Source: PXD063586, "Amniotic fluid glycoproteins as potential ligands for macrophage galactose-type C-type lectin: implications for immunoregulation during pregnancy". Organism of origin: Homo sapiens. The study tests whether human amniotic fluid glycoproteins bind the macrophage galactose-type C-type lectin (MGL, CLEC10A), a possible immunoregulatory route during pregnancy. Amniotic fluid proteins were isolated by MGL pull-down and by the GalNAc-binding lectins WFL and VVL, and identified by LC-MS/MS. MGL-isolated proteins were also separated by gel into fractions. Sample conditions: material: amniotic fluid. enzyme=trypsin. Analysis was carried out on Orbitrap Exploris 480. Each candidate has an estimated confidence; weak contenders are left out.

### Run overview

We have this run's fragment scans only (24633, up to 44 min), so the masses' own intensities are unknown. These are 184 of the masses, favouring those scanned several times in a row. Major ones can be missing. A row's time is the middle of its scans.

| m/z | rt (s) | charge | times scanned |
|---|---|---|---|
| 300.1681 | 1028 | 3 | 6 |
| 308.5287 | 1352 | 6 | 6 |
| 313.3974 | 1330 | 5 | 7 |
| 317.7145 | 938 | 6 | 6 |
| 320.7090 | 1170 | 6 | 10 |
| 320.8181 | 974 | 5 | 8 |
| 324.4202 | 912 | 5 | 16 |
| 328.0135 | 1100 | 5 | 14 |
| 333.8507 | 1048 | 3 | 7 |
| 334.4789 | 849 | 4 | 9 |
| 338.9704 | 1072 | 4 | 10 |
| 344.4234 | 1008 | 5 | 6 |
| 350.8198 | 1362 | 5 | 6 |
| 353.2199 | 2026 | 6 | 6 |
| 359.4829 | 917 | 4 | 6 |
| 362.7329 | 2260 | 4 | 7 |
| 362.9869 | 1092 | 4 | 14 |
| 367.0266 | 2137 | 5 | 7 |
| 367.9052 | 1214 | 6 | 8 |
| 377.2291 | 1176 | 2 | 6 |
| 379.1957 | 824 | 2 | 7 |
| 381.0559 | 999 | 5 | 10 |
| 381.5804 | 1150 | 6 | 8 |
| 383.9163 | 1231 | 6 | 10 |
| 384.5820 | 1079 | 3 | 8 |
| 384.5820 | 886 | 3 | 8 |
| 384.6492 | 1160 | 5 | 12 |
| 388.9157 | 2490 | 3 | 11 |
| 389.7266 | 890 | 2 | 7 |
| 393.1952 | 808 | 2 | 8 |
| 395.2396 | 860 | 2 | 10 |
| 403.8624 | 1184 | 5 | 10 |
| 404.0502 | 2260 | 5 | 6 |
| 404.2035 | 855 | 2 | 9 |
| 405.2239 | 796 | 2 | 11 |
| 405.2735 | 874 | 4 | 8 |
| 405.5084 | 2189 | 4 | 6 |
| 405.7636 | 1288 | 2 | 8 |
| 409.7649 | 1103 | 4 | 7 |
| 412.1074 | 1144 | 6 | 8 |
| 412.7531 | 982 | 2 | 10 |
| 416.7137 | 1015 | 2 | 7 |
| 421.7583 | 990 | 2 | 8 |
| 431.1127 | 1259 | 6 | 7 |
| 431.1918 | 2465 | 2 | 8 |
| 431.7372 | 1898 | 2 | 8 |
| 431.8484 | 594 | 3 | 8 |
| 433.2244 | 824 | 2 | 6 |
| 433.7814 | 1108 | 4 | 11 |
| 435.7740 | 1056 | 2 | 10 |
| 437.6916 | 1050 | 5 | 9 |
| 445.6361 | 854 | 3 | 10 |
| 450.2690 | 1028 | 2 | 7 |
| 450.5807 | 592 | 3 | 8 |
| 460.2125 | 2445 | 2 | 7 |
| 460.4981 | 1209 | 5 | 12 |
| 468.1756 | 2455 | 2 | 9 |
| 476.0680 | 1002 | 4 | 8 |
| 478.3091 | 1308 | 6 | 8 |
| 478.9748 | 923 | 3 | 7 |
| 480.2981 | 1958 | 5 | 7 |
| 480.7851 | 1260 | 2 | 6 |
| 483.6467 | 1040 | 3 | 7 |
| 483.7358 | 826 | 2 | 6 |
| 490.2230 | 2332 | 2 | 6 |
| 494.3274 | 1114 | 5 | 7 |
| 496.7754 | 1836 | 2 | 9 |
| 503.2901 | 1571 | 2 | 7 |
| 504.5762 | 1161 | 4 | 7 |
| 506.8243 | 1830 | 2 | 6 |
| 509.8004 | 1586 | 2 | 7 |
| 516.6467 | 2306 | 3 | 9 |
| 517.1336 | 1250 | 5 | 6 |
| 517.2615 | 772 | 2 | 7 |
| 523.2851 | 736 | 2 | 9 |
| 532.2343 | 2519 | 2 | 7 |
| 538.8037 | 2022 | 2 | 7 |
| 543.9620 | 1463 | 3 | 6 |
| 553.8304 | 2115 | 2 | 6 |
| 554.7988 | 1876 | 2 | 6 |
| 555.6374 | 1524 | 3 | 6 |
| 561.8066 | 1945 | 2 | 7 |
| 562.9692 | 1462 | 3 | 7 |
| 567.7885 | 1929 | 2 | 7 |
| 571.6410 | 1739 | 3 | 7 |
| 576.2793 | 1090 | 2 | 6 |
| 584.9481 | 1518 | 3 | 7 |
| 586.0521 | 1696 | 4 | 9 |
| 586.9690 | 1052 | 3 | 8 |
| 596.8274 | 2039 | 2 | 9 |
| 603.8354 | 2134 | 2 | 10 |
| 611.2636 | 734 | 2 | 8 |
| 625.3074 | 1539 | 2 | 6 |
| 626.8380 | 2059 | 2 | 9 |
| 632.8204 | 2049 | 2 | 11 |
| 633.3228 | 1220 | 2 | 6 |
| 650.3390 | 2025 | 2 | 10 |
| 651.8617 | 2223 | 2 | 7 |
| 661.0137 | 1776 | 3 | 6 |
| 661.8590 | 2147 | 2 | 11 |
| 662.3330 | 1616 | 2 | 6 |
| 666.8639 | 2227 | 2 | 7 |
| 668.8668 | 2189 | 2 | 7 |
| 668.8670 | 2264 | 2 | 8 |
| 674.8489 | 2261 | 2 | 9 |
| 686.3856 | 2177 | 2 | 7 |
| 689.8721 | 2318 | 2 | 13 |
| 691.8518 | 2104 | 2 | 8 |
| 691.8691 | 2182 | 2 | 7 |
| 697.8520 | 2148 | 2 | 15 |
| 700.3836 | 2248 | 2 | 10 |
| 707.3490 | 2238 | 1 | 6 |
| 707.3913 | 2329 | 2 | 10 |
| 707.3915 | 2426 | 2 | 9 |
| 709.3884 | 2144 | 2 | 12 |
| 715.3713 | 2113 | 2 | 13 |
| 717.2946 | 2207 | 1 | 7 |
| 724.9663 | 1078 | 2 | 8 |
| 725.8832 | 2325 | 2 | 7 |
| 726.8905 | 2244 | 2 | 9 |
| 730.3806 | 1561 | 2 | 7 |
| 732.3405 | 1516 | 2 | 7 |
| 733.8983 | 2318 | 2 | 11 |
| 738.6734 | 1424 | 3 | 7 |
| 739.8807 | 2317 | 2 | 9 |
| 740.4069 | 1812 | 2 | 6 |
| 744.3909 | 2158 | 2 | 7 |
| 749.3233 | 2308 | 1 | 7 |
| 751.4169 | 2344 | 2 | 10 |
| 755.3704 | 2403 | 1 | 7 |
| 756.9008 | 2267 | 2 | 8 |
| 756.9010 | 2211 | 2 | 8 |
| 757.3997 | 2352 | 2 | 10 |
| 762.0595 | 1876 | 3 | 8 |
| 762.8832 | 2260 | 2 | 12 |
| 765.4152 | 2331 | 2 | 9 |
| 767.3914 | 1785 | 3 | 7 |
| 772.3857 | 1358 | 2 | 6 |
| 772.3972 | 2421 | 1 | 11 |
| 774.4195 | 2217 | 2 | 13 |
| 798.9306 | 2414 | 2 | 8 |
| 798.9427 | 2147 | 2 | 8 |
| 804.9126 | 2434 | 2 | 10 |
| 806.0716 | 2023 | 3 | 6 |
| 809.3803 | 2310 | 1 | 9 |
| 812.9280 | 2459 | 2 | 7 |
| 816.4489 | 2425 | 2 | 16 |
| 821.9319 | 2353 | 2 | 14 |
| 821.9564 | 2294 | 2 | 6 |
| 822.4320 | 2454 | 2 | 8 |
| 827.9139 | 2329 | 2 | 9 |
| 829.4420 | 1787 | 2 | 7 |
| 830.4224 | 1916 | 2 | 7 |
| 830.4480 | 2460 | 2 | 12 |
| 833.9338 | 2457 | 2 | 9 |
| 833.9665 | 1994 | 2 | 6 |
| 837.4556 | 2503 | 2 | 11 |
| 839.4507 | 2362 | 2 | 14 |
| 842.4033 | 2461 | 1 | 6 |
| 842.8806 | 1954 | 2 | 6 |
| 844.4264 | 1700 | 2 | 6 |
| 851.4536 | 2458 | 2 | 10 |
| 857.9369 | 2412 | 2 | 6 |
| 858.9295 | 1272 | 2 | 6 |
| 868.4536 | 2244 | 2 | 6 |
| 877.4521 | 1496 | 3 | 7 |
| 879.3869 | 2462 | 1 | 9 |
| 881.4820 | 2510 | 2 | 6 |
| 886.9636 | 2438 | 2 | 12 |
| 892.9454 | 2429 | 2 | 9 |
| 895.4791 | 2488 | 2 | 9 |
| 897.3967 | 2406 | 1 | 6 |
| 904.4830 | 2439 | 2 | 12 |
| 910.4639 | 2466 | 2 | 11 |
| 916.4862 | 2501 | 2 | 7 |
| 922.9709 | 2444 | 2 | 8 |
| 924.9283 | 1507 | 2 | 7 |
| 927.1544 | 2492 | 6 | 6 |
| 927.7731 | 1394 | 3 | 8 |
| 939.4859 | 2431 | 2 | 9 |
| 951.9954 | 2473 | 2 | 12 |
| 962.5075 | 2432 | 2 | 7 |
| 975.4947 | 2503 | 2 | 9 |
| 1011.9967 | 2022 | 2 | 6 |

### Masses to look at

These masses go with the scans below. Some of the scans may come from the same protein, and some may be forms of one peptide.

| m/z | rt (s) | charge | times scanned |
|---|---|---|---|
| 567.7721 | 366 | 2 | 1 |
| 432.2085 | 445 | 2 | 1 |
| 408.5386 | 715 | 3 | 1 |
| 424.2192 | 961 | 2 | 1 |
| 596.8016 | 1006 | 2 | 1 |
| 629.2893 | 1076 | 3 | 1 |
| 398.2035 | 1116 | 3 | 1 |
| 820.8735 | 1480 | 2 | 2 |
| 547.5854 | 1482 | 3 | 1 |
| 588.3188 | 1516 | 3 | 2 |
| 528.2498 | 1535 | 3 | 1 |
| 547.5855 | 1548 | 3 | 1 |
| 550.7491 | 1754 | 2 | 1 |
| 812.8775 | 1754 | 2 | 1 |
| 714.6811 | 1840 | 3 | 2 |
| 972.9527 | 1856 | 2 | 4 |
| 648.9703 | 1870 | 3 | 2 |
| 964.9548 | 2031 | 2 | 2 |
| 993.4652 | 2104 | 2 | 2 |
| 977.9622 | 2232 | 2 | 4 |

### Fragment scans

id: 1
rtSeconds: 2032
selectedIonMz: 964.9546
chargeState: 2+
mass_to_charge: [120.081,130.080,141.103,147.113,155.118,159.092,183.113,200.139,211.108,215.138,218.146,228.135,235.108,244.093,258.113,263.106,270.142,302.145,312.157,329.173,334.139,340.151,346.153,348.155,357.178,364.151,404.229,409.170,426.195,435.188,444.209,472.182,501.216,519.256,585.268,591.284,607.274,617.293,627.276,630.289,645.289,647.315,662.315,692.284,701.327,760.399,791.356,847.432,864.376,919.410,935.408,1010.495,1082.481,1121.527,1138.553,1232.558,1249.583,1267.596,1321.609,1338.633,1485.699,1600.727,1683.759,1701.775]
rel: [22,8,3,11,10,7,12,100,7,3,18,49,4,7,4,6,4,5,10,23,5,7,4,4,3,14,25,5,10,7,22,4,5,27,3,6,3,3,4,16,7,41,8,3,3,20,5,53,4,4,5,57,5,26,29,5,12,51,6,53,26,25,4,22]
Identified fragments:
200.139  a2
1010.495  y8
847.432  y7
1338.633  y11
1267.596  y10
228.135  b2
647.315  y5
1138.553  y9
519.256  y4
1485.699  y12
1121.527  y9-NH3
404.229  y3
1600.727  y13
120.081  imm. F
444.209  b4
1701.775  y14
760.399  y6
630.289  y5-NH3
364.151  internal-TDF
1249.583  y10-H2O
147.113  y1
312.157  b3-NH3
426.195  b4-H2O
662.315  b6
435.188  internal-TDFA
211.108  b2-NH3
645.289  b6-NH3
244.093  internal-QD
159.092  imm. W
1321.609  y11-NH3
791.356  b7
1082.481  b9
334.139  internal-DFA
1683.759  y14-H2O
919.410  b8
348.155  internal-FAE
215.138  internal-LT
357.178  internal-IQD
Interpretation: NLTDFAEQYSIQDWAK (prob. 0.99)
Protein: Apolipoprotein B-100 (APOB, P04114)

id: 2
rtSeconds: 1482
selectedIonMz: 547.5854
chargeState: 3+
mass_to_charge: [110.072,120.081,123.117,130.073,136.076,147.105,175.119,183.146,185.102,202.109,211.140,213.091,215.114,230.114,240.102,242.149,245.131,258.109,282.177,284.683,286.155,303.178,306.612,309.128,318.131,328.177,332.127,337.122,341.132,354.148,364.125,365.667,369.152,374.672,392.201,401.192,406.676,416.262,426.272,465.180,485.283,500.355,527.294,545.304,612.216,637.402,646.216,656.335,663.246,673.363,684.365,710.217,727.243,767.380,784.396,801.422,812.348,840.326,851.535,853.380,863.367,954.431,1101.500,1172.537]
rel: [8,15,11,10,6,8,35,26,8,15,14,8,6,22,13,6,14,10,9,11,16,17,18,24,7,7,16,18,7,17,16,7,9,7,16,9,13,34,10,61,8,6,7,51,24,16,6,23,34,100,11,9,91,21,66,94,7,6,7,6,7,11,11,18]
Identified fragments:
673.363  y5
801.422  y6
727.243  b5
784.396  y6-NH3
465.180  b3
545.304  y4
175.119  y1
416.262  y3
663.246  b5-CH4SO
612.216  b4
309.128  a2
656.335  y5-NH3
230.114  internal-QE-CO
337.122  b2
303.178  y2
258.109  internal-QE
710.217  b5-NH3
328.177  y5-H2O^2+
527.294  y4-H2O
136.076  imm. Y
840.326  b6
242.149  internal-IQ
Interpretation: (ac)-MYQM(ox)DIQQELQR (prob. 0.85)
Protein: Apolipoprotein B-100 (APOB, P04114)

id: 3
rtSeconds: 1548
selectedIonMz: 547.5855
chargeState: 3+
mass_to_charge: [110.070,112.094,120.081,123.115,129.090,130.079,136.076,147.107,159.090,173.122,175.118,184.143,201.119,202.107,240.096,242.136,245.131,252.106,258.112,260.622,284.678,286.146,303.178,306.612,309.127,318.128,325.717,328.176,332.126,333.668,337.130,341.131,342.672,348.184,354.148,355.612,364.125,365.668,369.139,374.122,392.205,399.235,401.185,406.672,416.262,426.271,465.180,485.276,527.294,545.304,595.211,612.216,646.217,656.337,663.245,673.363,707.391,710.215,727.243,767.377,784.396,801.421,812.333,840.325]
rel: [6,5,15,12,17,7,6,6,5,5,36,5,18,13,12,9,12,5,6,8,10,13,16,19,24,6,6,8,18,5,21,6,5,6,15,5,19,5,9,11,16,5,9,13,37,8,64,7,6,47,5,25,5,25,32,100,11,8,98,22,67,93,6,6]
The same precursor as scan 2. Recurring here: that scan's b5, b6, y1, y2, y3, y4, y5 and y6.
Identified fragments:
673.363  y5
727.243  b5
801.421  y6
784.396  y6-NH3
465.180  b3
545.304  y4
416.262  y3
175.118  y1
663.245  b5-CH4SO
612.216  b4
656.337  y5-NH3
309.127  a2
392.205  y6-H2O^2+
303.178  y2
710.215  b5-NH3
328.176  y5-H2O^2+
812.333  a6
527.294  y4-H2O
136.076  imm. Y
840.325  b6
399.235  y3-NH3
Interpretation: (ac)-MYQM(ox)DIQQELQR (prob. 0.85)
Protein: Apolipoprotein B-100 (APOB, P04114)

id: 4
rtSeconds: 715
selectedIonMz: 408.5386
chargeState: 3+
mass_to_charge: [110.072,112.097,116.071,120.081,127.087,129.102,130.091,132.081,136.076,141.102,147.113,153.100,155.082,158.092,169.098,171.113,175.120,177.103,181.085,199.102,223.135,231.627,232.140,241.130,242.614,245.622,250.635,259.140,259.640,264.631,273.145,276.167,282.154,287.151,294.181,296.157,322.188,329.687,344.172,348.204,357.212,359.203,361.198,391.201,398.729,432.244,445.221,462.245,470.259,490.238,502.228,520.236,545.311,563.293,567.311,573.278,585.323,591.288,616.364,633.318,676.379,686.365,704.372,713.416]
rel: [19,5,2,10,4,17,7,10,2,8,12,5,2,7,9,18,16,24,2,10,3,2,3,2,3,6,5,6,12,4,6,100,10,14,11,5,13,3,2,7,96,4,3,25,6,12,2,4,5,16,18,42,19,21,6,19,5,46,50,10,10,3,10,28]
Identified fragments:
276.167  y2
591.288  b4
520.236  y4
177.103  a1
563.293  a4
573.278  b4-H2O
502.228  y4-H2O
490.238  b3
175.120  y1
676.379  a5
704.372  b5
633.318  y5
120.081  imm. F
158.092  y1-NH3
245.622  b3^2+
259.140  y2-NH3
462.245  a3
686.365  b5-H2O
361.198  b2
344.172  b2-NH3
Interpretation: (cam)-FRETLEDTR (prob. 0.75)
Protein: Apolipoprotein B-100 (APOB, P04114), if the peptide is right

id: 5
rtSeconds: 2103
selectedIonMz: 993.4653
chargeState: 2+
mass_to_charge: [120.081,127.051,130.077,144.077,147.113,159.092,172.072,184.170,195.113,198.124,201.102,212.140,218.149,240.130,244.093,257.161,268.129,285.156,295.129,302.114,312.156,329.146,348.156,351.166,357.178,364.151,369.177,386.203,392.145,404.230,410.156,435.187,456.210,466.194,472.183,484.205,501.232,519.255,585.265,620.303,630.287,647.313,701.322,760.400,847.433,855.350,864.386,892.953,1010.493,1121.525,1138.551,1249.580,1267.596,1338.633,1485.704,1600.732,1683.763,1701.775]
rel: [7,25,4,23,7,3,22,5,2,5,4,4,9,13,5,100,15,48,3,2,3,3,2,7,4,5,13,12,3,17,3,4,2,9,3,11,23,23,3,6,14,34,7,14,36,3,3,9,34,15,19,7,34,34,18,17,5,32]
Relative to scan 1, this peptide measures about 57.02 Da heavier. The peaks in common include that scan's y7, y8, y9, y10, y11, y12, y13 and y14. Shifted by that mass: scan 1's b2 to 285.156, b4 to 501.232.
Identified fragments:
257.161  a2
285.156  b2
847.433  y7
1338.633  y11
1010.493  y8
1267.596  y10
647.313  y5
1701.775  y14
144.077  a1
501.232  b4
519.255  y4
172.072  b1
1138.551  y9
1485.704  y12
1600.732  y13
404.230  y3
268.129  b2-NH3
1121.525  y9-NH3
760.400  y6
630.287  b5-H2O
369.177  b3-NH3
386.203  b3
484.205  b4-NH3
218.149  y2
147.113  y1
1249.580  y10-H2O
701.322  b6-H2O
120.081  imm. F
244.093  internal-QD
1683.763  y14-H2O
364.151  internal-TDF
435.187  internal-TDFA
357.178  internal-IQD
159.092  imm. W
329.146  internal-AEQ
302.114  internal-DW
348.156  internal-FAE
Interpretation: (cam)-NLTDFAEQYSIQDWAK (prob. 0.60)
Protein: Apolipoprotein B-100 (APOB, P04114), if the peptide is right

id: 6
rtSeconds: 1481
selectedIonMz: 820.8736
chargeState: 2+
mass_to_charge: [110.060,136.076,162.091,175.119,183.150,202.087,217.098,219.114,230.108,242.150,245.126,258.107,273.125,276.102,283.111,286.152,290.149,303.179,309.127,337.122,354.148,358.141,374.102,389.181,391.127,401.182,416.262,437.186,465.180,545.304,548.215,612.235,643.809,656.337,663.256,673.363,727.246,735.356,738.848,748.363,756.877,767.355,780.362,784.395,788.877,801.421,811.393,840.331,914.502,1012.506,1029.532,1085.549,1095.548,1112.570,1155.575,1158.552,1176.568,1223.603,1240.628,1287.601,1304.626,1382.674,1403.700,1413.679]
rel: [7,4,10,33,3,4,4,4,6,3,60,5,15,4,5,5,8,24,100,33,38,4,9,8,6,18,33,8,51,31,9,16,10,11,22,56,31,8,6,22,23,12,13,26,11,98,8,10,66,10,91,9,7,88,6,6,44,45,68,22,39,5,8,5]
Same neutral mass as scan 2, in a different charge state and at about the same time. Shared peaks include scan 2's b5, b6, y1, y2, y3, y4, y5 and y6.
Identified fragments:
309.127  a2
801.421  y6
1029.532  y8
1112.570  y9-CH4SO
1240.628  y10-CH4SO
914.502  y7
673.363  y5
465.180  b3
1176.568  y9
1304.626  y10
337.122  b2
416.262  y3
175.119  y1
727.246  b5
545.304  y4
784.395  y6-NH3
303.179  y2
1287.601  y10-NH3
656.337  y5-NH3
788.877  precursor-CH4SO^2+
1012.506  y8-NH3
643.809  y10-H2O^2+
840.331  b6
548.215  b4-CH4SO
437.186  a3
1403.700  y11-CH4SO
1158.552  y9-H2O
391.127  internal-QM(ox)D
286.152  y2-NH3
258.107  internal-QE
136.076  imm. Y
276.102  internal-QM(ox)
242.150  internal-IQ
Interpretation: (ac)-MYQM(ox)DIQQELQR (prob. 0.85)
Protein: Apolipoprotein B-100 (APOB, P04114)

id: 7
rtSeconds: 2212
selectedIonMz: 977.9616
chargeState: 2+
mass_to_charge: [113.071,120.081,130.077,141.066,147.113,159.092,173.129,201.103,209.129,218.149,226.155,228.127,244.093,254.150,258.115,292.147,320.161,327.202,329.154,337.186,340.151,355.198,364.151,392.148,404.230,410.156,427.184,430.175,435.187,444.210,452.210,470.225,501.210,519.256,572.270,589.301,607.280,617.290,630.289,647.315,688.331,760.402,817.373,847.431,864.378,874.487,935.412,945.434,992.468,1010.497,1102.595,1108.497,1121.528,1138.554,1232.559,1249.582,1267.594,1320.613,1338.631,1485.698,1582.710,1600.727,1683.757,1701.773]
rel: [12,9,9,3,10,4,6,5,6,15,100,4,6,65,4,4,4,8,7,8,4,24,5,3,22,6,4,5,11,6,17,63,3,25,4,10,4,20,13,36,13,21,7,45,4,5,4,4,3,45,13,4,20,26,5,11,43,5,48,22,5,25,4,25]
Compared with scan 1, this peptide measures about 26.01 Da heavier. The peaks in common include that scan's y7, y8, y9, y10, y11, y12, y13 and y14. Moved by the same mass: scan 1's b2 to 254.150, b4 to 470.225, b6 to 688.331, b7 to 817.373, b8 to 945.434.
Identified fragments:
226.155  a2
254.150  b2
470.225  b4
1338.631  y11
847.431  y7
1010.497  y8
1267.594  y10
647.315  y5
1138.554  y9
519.256  y4
1600.727  y13
1701.773  y14
355.198  b3
1485.698  y12
404.230  y3
760.402  y6
1121.528  y9-NH3
617.290  b5
452.210  b4-H2O
218.149  y2
688.331  b6
630.289  y5-NH3
113.071  a1
1249.582  y10-H2O
435.187  internal-TDFA
147.113  y1
589.301  a5
120.081  imm. F
327.202  a3
337.186  b3-H2O
817.373  b7
444.210  internal-SIQD
244.093  internal-QD
1320.613  y11-H2O
1582.710  y13-H2O
364.151  internal-TDF
430.175  internal-QDW
1683.757  y14-H2O
1108.497  b9
159.092  imm. W
945.434  b8
141.066  b1
501.210  internal-QDWA
Interpretation: (+26)-NLTDFAEQYSIQDWAK (prob. 0.90)
Protein: Apolipoprotein B-100 (APOB, P04114)

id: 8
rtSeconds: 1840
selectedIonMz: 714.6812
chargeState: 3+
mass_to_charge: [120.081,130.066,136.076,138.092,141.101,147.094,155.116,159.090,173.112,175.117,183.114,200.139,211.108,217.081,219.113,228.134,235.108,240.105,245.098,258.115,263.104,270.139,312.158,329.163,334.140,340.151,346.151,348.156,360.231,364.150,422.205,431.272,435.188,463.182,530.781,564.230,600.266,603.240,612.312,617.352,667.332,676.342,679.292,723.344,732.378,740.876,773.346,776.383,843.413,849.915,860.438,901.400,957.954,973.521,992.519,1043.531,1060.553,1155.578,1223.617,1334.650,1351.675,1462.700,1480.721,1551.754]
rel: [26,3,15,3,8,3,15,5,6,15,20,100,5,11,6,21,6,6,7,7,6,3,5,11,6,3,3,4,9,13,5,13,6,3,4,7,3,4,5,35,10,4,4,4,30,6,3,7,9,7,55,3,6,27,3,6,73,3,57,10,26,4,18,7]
Compared with scan 1, this peptide measures about 213.13 Da heavier. Recurring here: scan 1's b2. Shifted by that mass: scan 1's y1 to 360.231 (y2 here), y3 to 617.352 (y4 here), y4 to 732.378 (y5 here), y5 to 860.438 (y6 here), y6 to 973.521 (y7 here).
Identified fragments:
200.139  a2
1060.553  y8
1223.617  y9
860.438  y6
617.352  y4
732.378  y5
973.521  y7
1351.675  y10
120.081  imm. F
228.134  b2
1480.721  y11
175.117  y1
136.076  imm. Y
431.272  y3
364.150  internal-TDF
217.081  internal-TD
1334.650  y10-NH3
667.332  y10-H2O^2+
843.413  y6-NH3
360.231  y2
1551.754  y12
776.383  y12^2+
849.915  y13^2+
957.954  y15^2+
263.104  internal-DF
435.188  internal-TDFA
1043.531  y8-NH3
235.108  internal-DF-CO
219.113  internal-FA
334.140  internal-DFA
612.312  y9^2+
211.108  b2-NH3
422.205  y6-NH3^2+
159.090  imm. W
312.158  b3-NH3
1462.700  y11-H2O
676.342  y10^2+
348.156  internal-FAE
530.781  y8^2+
463.182  internal-DFAE
901.400  b8-H2O
773.346  b7-H2O
Interpretation: NLTDFAEQYSIQDWAK(cam)R (prob. 0.90)
Protein: Apolipoprotein B-100 (APOB, P04114)

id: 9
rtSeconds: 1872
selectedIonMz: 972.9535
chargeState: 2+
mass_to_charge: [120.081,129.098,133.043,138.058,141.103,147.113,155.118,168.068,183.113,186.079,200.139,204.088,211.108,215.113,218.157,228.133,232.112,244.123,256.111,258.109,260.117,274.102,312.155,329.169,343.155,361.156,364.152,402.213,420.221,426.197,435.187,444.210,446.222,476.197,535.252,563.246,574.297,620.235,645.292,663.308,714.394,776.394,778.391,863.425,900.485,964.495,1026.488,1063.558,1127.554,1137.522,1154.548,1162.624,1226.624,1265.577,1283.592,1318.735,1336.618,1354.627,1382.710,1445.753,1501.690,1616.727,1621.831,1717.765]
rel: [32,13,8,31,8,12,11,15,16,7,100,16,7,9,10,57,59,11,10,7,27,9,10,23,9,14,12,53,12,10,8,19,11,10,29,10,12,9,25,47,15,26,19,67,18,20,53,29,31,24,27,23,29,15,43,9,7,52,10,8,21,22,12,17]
Against scan 1, the neutral mass is about 16.00 Da heavier. The peaks in common include scan 1's b2, b4 and y1. Shifted by that mass: scan 1's y3 to 420.221, y4 to 535.252, y5 to 663.308, y6 to 776.394, y7 to 863.425.
Identified fragments:
200.139  a2
863.425  y7
228.133  b2
402.213  y3-H2O
1026.488  y8
1354.627  y11
663.308  y5
1283.592  y10
120.081  imm. F
535.252  y4
1154.548  y9
776.394  y6
645.292  b6-NH3
1137.522  y9-NH3
1616.727  y13
1501.690  y12
444.210  b4
1717.765  y14
1265.577  b11-NH3
364.152  internal-TDF
147.113  y1
420.221  y3
426.197  b4-H2O
312.155  b3-NH3
435.187  internal-TDFA
1336.618  y11-H2O
258.109  internal-EQ
211.108  b2-NH3
Interpretation: NLTDFAEQYSIQDW(ox)AK (prob. 0.75)
Protein: Apolipoprotein B-100 (APOB, P04114), if the peptide is right

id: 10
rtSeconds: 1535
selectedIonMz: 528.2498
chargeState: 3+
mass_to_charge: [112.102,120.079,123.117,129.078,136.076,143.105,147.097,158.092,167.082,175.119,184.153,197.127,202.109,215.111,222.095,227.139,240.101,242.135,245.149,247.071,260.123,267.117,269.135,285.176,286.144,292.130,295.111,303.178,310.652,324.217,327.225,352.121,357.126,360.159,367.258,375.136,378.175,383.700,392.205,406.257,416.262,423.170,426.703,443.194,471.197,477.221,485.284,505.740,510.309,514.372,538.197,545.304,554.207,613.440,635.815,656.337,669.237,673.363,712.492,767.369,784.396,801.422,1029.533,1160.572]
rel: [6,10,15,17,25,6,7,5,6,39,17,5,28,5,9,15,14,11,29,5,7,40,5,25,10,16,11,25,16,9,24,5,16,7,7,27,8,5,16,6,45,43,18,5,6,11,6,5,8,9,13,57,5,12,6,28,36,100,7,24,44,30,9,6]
Relative to scan 6, this peptide measures about 58.01 Da lighter. The peaks in common include scan 6's y1, y2, y3, y4, y5, y6 and y8. Shifted by that mass: that scan's b5 to 669.237.
Identified fragments:
673.363  y5
545.304  y4
416.262  y3
784.396  y6-NH3
423.170  b3
267.117  a2
175.119  y1
669.237  b5
801.422  y6
656.337  y5-NH3
375.136  internal-QMD
303.178  y2
136.076  imm. Y
292.130  internal-YQ
392.205  y6-H2O^2+
538.197  internal-YQMD
295.111  b2
1029.533  y8
360.159  internal-MDI
635.815  y10-H2O^2+
1160.572  y9
158.092  y1-NH3
554.207  b4
Interpretation: MYQMDIQQELQR (prob. 0.99)
Protein: Apolipoprotein B-100 (APOB, P04114)

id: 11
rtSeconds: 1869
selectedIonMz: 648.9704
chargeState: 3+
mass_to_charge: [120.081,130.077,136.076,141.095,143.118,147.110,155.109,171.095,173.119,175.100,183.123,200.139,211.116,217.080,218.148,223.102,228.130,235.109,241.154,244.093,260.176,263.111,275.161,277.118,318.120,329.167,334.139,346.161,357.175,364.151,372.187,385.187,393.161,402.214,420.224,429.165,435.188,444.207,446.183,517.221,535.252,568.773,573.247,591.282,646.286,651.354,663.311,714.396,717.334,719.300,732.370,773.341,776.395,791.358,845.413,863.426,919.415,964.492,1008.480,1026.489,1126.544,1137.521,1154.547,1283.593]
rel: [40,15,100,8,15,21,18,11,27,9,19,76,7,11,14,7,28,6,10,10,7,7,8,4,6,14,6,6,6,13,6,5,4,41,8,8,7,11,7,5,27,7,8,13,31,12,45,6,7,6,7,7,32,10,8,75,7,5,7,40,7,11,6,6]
Relative to scan 1, the neutral mass is about 15.99 Da heavier. Shared peaks include that scan's b2, b4, b7, b8 and y1. Moved by the same mass: scan 1's y3 to 420.224, y4 to 535.252, y5 to 663.311, y6 to 776.395, y7 to 863.426.
Identified fragments:
136.076  imm. Y
200.139  a2
863.426  y7
663.311  y5
402.214  y3-H2O
120.081  imm. F
1026.489  y8
776.395  y6
646.286  y5-NH3
228.130  b2
535.252  y4
147.110  y1
218.148  y2
364.151  internal-TDF
591.282  b5
1137.521  y9-NH3
217.080  internal-TD
444.207  b4
791.358  b7
244.093  internal-QD
420.224  y3
845.413  y7-H2O
773.341  b7-H2O
1008.480  y8-H2O
568.773  y9-H2O^2+
435.188  internal-TDFA
919.415  b8
1154.547  y9
357.175  internal-IQD
1283.593  y10
334.139  internal-DFA
Interpretation: NLTDFAEQYSIQDW(ox)AK (prob. 0.90)
Protein: Apolipoprotein B-100 (APOB, P04114)

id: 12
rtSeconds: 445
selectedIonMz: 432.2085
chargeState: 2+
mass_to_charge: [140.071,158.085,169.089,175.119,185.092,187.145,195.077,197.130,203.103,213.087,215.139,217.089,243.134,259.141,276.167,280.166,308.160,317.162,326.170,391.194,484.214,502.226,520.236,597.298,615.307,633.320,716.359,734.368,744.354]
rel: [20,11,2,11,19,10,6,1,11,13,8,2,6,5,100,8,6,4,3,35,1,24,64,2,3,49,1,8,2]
Identified fragments:
276.167  y2
520.236  y4
633.320  y5
391.194  y3
502.226  y4-H2O
213.087  b2-H2O
175.119  y1
203.103  a2
187.145  internal-TL-CO
215.139  internal-TL
734.368  y6
243.134  internal-LE
308.160  y5-H2O^2+
259.141  y2-NH3
317.162  y5^2+
326.170  b3-H2O
615.307  y5-H2O
197.130  internal-TL-H2O
716.359  y6-H2O
Interpretation: ETLEDTR (prob. 0.99)
Protein: Apolipoprotein B-100 (APOB, P04114)

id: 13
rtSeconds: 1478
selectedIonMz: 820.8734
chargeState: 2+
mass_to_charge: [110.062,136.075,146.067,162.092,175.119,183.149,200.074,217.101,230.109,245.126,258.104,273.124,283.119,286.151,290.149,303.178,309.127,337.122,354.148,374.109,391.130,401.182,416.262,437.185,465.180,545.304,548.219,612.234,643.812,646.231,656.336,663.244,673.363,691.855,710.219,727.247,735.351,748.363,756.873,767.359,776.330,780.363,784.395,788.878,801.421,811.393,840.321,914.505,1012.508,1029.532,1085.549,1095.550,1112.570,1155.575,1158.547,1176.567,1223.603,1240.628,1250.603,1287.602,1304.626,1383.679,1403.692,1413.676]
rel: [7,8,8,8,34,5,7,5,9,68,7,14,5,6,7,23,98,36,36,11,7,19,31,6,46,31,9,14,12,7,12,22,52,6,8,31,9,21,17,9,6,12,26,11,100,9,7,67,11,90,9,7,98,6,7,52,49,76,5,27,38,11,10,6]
The same precursor as scan 6 and at about the same time. Shared peaks include that scan's y3, y4, y5, y6, y7, y8, y9 and y10.
Identified fragments:
801.421  y6
1112.570  y9-CH4SO
309.127  a2
1029.532  y8
1240.628  y10-CH4SO
914.505  y7
673.363  y5
1176.567  y9
465.180  b3
1304.626  y10
337.122  b2
175.119  y1
545.304  y4
416.262  y3
727.247  b5
1287.602  y10-NH3
784.395  y6-NH3
303.178  y2
663.244  b5-CH4SO
643.812  y10-H2O^2+
656.336  y5-NH3
788.878  precursor-CH4SO^2+
1012.508  y8-NH3
1403.692  y11-CH4SO
548.219  b4-CH4SO
710.219  b5-NH3
136.075  imm. Y
1158.547  y9-H2O
391.130  internal-QM(ox)D
840.321  b6
437.185  a3
776.330  b6-CH4SO
286.151  y2-NH3
Interpretation: (ac)-MYQM(ox)DIQQELQR (prob. 0.80)
Protein: Apolipoprotein B-100 (APOB, P04114), if the peptide is right

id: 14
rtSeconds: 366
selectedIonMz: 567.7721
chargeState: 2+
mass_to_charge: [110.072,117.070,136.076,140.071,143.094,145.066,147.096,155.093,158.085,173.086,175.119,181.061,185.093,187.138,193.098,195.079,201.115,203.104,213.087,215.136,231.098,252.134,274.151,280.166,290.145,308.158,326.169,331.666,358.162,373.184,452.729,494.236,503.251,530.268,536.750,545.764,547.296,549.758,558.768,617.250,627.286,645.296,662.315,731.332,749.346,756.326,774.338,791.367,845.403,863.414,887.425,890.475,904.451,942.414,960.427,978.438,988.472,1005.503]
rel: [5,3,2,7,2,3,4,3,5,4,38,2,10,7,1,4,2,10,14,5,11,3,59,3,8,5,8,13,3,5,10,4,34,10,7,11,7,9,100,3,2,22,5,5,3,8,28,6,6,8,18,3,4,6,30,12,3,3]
Against scan 12, the neutral mass is about 271.13 Da heavier. Shared peaks include scan 12's y1. Shifted by that mass, divided by the ion's charge: that scan's y2 to 547.296 (y4 here), y4 to 791.367 (y6 here), y5 to 904.451 (y7 here), y5^2+ to 452.729 (y7^2+ here), y6 to 1005.503 (y8 here).
Identified fragments:
558.768  precursor-H2O^2+
274.151  y4^2+
175.119  y1
503.251  y8^2+
960.427  b8
774.338  y6-NH3
645.296  y5-NH3
887.425  y7-NH3
213.087  b2-H2O
331.666  y5^2+
231.098  b2
530.268  y4-NH3
452.729  y7^2+
203.104  a2
290.145  y2
326.169  b3-H2O
547.296  y4
791.367  y6
845.403  b7
942.414  b8-H2O
373.184  internal-DTR
904.451  y7
1005.503  y8
988.472  y8-NH3
358.162  internal-LED
Interpretation: ETLEDTRDR (prob. 0.99)
Protein: Apolipoprotein B-100 (APOB, P04114)

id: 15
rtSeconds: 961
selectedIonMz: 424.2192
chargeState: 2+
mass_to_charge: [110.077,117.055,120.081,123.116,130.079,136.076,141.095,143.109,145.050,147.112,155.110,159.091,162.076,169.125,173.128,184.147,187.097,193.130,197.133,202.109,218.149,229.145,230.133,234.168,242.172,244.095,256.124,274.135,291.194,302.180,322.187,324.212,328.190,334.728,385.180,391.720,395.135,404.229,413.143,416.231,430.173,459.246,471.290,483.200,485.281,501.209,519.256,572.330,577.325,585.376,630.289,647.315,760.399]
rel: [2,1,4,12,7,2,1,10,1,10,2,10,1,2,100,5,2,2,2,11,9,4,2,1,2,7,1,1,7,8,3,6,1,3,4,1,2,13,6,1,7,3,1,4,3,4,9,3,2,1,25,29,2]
Relative to scan 1, this peptide measures about 1081.47 Da lighter. Recurring here: scan 1's y1, y3, y4, y5 and y6.
Identified fragments:
173.128  a2
647.315  y5
630.289  b5
404.229  y3
147.112  y1
159.091  imm. W
218.149  y2
519.256  y4
244.095  internal-QD
430.173  internal-QDW
501.209  internal-QDWA
760.399  y6
Interpretation: SIQDWAK (prob. 0.99)
Protein: Apolipoprotein B-100 (APOB, P04114)

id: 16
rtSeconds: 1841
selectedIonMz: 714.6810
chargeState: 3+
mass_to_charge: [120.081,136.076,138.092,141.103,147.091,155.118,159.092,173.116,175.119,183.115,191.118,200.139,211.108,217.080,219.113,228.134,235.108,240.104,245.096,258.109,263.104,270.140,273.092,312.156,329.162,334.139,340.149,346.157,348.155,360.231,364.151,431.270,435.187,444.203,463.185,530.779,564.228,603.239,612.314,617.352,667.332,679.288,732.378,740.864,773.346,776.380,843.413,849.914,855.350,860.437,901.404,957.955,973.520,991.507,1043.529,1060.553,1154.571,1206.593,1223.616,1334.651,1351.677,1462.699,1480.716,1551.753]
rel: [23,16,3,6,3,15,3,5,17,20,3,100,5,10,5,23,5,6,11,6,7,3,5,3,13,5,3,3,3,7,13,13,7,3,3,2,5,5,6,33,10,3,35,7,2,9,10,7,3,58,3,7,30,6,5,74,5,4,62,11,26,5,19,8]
Same precursor as scan 8 and at about the same time. The peaks in common include that scan's y9, y9^2+, y10, y11, y12, y12^2+, y13^2+ and y15^2+.
Identified fragments:
200.139  a2
1060.553  y8
1223.616  y9
860.437  y6
732.378  y5
617.352  y4
973.520  y7
1351.677  y10
120.081  imm. F
228.134  b2
1480.716  y11
175.119  y1
136.076  imm. Y
431.270  y3
364.151  internal-TDF
1334.651  y10-NH3
843.413  y6-NH3
217.080  internal-TD
667.332  y10-H2O^2+
776.380  y12^2+
1551.753  y12
435.187  internal-TDFA
849.914  y13^2+
957.955  y15^2+
360.231  y2
263.104  internal-DF
740.864  y11^2+
612.314  y9^2+
258.109  internal-EQ
219.113  internal-FA
235.108  internal-DF-CO
1043.529  y8-NH3
1462.699  y11-H2O
211.108  b2-NH3
334.139  internal-DFA
1206.593  y9-NH3
348.155  internal-FAE
159.092  imm. W
312.156  b3-NH3
463.185  internal-DFAE
901.404  b8-H2O
191.118  internal-FA-CO
530.779  y8^2+
773.346  b7-H2O
Interpretation: NLTDFAEQYSIQDWAK(cam)R (prob. 0.90)
Protein: Apolipoprotein B-100 (APOB, P04114)

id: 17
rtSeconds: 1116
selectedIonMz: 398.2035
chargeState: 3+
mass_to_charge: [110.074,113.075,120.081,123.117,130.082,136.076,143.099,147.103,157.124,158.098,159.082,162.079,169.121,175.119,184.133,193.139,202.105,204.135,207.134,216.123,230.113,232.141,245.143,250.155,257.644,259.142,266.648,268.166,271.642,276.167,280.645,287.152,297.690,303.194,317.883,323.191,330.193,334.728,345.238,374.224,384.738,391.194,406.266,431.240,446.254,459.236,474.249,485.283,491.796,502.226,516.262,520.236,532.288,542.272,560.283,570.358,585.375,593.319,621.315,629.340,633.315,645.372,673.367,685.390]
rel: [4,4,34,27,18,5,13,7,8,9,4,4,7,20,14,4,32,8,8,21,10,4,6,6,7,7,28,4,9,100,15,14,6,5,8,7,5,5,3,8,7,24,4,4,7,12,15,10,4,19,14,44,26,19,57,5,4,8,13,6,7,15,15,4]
Against scan 12, the neutral mass is about 329.19 Da heavier. The peaks in common include that scan's y1, y2, y3, y4 and y5.
Identified fragments:
276.167  y2
560.283  b4
520.236  y4
120.081  imm. F
532.288  a4
391.194  y3
175.119  y1
502.226  y4-H2O
542.272  b4-H2O
645.372  a5
280.645  b4^2+
673.367  b5
459.236  b3
271.642  b4-H2O^2+
259.142  y2-NH3
633.315  y5
330.193  b2
431.240  a3
Interpretation: (+26)-FRETLEDTR (prob. 0.85)
Protein: Apolipoprotein B-100 (APOB, P04114)

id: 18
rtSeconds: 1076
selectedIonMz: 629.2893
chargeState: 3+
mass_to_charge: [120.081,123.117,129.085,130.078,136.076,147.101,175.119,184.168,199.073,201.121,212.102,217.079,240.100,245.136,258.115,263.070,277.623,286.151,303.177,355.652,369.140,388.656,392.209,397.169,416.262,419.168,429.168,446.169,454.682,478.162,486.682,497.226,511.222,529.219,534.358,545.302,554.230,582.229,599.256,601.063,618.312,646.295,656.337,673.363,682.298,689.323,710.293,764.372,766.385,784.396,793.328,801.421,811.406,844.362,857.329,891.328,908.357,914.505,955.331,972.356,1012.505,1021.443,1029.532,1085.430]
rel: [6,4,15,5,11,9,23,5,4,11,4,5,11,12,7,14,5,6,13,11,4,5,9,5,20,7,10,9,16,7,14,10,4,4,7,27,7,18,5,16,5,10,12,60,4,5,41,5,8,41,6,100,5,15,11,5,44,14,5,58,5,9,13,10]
Relative to scan 3, this peptide measures about 245.11 Da heavier. Shared peaks include that scan's y1, y2, y3, y4, y5 and y6. Shifted by that mass: scan 3's b3 to 710.293 (b5 here), b4 to 857.329 (b6 here), b5 to 972.356 (b7 here), b6 to 1085.430 (b8 here).
Identified fragments:
801.421  y6
673.363  y5
972.356  b7
908.357  b7-CH4SO
710.293  b5
784.396  y6-NH3
545.302  y4
175.119  y1
416.262  y3
582.229  b4
263.070  internal-M(ox)D
486.682  b7^2+
914.505  y7
303.177  y2
1029.532  y8
656.337  y5-NH3
857.329  b6
355.652  b5^2+
136.076  imm. Y
429.168  b6^2+
1085.430  b8
646.295  b5-CH4SO
1021.443  b8-CH4SO
392.209  y6-H2O^2+
419.168  b3
286.151  y2-NH3
793.328  b6-CH4SO
955.331  b7-NH3
1012.505  y8-NH3
682.298  a5
Interpretation: DRM(ox)YQM(ox)DIQQELQR (prob. 0.99)
Protein: Apolipoprotein B-100 (APOB, P04114)

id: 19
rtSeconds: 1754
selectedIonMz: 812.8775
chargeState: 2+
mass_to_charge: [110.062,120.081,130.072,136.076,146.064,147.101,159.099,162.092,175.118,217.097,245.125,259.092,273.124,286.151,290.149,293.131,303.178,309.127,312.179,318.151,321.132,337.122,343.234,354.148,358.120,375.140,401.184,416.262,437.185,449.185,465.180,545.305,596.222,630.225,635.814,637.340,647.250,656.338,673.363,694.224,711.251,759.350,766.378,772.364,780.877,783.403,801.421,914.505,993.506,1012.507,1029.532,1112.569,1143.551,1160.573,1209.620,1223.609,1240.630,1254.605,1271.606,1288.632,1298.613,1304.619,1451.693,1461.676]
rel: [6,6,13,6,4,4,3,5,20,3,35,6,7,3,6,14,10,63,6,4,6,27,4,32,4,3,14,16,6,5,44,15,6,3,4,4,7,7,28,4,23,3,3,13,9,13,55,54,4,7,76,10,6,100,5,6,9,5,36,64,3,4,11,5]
Against scan 6, this peptide measures about 15.99 Da lighter. Shared peaks include that scan's y1, y2, y3, y4, y5, y6, y7 and y8. Shifted by that mass: that scan's b5 to 711.251, y9 to 1160.573, y10 to 1288.632.
Identified fragments:
1160.573  y9
1029.532  y8
1288.632  y10
309.127  a2
801.421  y6
914.505  y7
465.180  b3
1271.606  y10-NH3
673.363  y5
337.122  b2
711.251  b5
175.118  y1
416.262  y3
545.305  y4
401.184  b3-CH4SO
1451.693  y11
303.178  y2
780.877  precursor-CH4SO^2+
1012.507  y8-NH3
647.250  b5-CH4SO
273.124  b2-CH4SO
656.338  y5-NH3
136.076  imm. Y
1143.551  y9-NH3
596.222  b4
437.185  a3
694.224  b5-NH3
635.814  y10-H2O^2+
146.064  a1
286.151  y2-NH3
Interpretation: (+26)-M(ox)YQMDIQQELQR (prob. 0.90)
Protein: Apolipoprotein B-100 (APOB, P04114)

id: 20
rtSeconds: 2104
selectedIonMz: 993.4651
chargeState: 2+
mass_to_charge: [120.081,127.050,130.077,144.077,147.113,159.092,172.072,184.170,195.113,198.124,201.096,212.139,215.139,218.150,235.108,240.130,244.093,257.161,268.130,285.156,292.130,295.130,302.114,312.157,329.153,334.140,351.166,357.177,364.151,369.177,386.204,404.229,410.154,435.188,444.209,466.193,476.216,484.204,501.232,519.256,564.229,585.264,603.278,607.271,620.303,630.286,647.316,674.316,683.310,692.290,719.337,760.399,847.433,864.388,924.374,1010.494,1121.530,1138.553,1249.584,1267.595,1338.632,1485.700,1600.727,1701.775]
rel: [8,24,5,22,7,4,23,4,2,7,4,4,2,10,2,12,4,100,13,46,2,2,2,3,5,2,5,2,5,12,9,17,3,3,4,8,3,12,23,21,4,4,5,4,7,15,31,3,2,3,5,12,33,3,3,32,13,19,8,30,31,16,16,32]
Against scan 1, the neutral mass is about 57.02 Da heavier. The peaks in common include that scan's y7, y8, y9, y10, y11, y12, y13 and y14. Moved by the same mass: that scan's b2 to 285.156, b4 to 501.232, b6 to 719.337.
Identified fragments:
257.161  a2
285.156  b2
847.433  y7
1010.494  y8
1701.775  y14
1338.632  y11
647.316  y5
1267.595  y10
172.072  b1
501.232  b4
144.077  a1
519.256  y4
1138.553  y9
404.229  y3
1485.700  y12
1600.727  y13
630.286  b5-H2O
1121.530  y9-NH3
268.130  b2-NH3
369.177  b3-NH3
484.204  b4-NH3
760.399  y6
218.150  y2
386.204  b3
120.081  imm. F
1249.584  y10-H2O
147.113  y1
719.337  b6
364.151  internal-TDF
159.092  imm. W
444.209  internal-SIQD
244.093  internal-QD
435.188  internal-TDFA
476.216  internal-FAEQ
357.177  internal-IQD
215.139  internal-LT
334.140  internal-DFA
302.114  internal-DW
292.130  internal-QY
Interpretation: (cam)-NLTDFAEQYSIQDWAK (prob. 0.70)
Protein: Apolipoprotein B-100 (APOB, P04114), if the peptide is right

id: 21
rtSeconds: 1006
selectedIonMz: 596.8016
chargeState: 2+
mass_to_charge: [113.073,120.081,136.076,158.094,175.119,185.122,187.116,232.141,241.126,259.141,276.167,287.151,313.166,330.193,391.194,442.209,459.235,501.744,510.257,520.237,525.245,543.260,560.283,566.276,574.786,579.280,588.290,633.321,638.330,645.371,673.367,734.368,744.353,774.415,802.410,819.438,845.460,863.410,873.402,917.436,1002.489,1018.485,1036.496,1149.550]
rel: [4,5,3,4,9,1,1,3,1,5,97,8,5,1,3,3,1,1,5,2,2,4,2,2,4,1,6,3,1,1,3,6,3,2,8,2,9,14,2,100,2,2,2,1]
The same neutral mass as scan 17, at another charge, but 2 min earlier. The peaks in common include scan 17's b3, b4, b5, y1, y2, y3, y4 and y5.
Identified fragments:
917.436  b7
276.167  y2
863.410  y7
175.119  y1
802.410  b6
734.368  y6
588.290  precursor-NH3^2+
510.257  y8^2+
120.081  imm. F
313.166  b2-NH3
259.141  y2-NH3
543.260  b4-NH3
158.094  y1-NH3
633.321  y5
391.194  y3
442.209  b3-NH3
673.367  b5
1018.485  b8
774.415  a6
520.237  y4
1002.489  y8-NH3
560.283  b4
459.235  b3
501.744  y8-NH3^2+
645.371  a5
330.193  b2
Interpretation: (+26)-FRETLEDTR (prob. 0.90)
Protein: Apolipoprotein B-100 (APOB, P04114)

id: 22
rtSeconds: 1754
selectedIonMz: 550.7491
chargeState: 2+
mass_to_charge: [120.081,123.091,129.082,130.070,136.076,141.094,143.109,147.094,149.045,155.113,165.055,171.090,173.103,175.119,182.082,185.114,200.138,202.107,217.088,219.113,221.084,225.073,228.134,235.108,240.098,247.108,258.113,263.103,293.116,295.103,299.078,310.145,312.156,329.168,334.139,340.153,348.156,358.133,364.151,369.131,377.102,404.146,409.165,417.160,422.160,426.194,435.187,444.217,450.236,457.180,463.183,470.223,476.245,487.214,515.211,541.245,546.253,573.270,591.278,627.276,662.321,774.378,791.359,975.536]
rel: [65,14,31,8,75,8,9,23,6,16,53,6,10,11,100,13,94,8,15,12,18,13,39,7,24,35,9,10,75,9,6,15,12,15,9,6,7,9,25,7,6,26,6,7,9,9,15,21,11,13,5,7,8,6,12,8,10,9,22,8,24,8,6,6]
Relative to scan 1, this peptide measures about 828.41 Da lighter. Recurring here: that scan's b2, b4, b6 and b7. Shifted by that mass: that scan's y8 to 182.082 (y1 here), y9 to 310.145 (y2 here).
Identified fragments:
182.082  y1
200.138  a2
293.116  y2-NH3
136.076  imm. Y
120.081  imm. F
228.134  b2
364.151  internal-TDF
662.321  b6
591.278  b5
444.217  b4
310.145  y2
435.187  internal-TDFA
312.156  b3-NH3
219.113  internal-FA
263.103  internal-DF
573.270  b5-H2O
422.160  y3-NH3
334.139  internal-DFA
426.194  b4-H2O
235.108  internal-DF-CO
348.156  internal-FAE
791.359  b7
463.183  internal-DFAE
Interpretation: NLTDFAEQY (prob. 0.99)
Protein: Apolipoprotein B-100 (APOB, P04114)

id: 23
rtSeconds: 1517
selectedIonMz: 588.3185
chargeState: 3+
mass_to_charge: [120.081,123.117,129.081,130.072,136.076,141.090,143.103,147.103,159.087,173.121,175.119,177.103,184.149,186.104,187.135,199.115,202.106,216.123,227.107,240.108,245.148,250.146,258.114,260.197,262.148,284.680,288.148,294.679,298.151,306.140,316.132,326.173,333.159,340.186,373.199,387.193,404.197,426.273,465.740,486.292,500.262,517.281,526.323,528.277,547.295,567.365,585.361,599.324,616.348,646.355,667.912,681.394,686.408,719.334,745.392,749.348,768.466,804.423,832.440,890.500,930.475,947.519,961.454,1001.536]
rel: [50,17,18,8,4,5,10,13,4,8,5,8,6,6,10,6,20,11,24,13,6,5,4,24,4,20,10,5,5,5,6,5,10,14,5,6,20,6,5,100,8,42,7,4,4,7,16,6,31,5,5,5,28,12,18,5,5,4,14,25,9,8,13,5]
Identified fragments:
486.292  y4
120.081  imm. F
517.281  b4
616.348  b5
686.408  y6
890.500  y8
260.197  y2
404.197  b3
745.392  b6
585.361  y5
340.186  internal-PEI
333.159  b2
930.475  b8
599.324  b5-NH3
316.132  b2-NH3
1001.536  y9-NH3
326.173  internal-VPE
373.199  b6^2+
465.740  b8^2+
681.394  b6-CH4SO
Interpretation: (cam)-M(ox)KALVEQGFTVPEIK (prob. 0.40); else M(ox)K(cam)ALVEQGFTVPEIK (prob. 0.35)
Protein: Apolipoprotein B-100 (APOB, P04114), if the peptide is right

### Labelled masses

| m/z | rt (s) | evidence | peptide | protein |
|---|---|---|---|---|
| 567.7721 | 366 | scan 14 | ETLEDTRDR | APOB |
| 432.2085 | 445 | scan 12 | ETLEDTR | APOB |
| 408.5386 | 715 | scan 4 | (cam)-FRETLEDTR (uncertain) | APOB, if the peptide is right |
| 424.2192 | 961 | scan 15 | SIQDWAK | APOB |
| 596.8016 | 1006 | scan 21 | (+26)-FRETLEDTR | APOB |
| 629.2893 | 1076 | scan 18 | DRM(ox)YQM(ox)DIQQELQR | APOB |
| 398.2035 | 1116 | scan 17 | (+26)-FRETLEDTR | APOB |
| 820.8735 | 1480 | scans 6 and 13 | (ac)-MYQM(ox)DIQQELQR | APOB |
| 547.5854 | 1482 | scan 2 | (ac)-MYQM(ox)DIQQELQR | APOB |
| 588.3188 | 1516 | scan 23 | (cam)-M(ox)KALVEQGFTVPEIK (only a guess) | APOB, if the peptide is right |
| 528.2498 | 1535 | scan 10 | MYQMDIQQELQR | APOB |
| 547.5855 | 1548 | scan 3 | (ac)-MYQM(ox)DIQQELQR | APOB |
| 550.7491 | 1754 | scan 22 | NLTDFAEQY | APOB |
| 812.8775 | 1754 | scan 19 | (+26)-M(ox)YQMDIQQELQR | APOB |
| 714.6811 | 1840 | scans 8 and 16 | NLTDFAEQYSIQDWAK(cam)R | APOB |
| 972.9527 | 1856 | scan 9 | NLTDFAEQYSIQDW(ox)AK (uncertain) | APOB, if the peptide is right |
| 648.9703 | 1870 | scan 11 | NLTDFAEQYSIQDW(ox)AK | APOB |
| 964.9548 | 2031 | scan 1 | NLTDFAEQYSIQDWAK | APOB |
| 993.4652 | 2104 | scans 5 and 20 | (cam)-NLTDFAEQYSIQDWAK (uncertain) | APOB, if the peptide is right |
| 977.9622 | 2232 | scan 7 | (+26)-NLTDFAEQYSIQDWAK | APOB |

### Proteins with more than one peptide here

- Scans 1, 2, 3, 6, 7, 8, 10, 11, 12, 14, 15, 16, 17, 18, 19, 21 and 22: 9 peptides of Apolipoprotein B-100 (APOB, P04114). These scans cover residues 2512-2534 and 2560-2576 of its 4563 residues. Scans 4, 5, 9, 13, 20 and 23 may belong here too.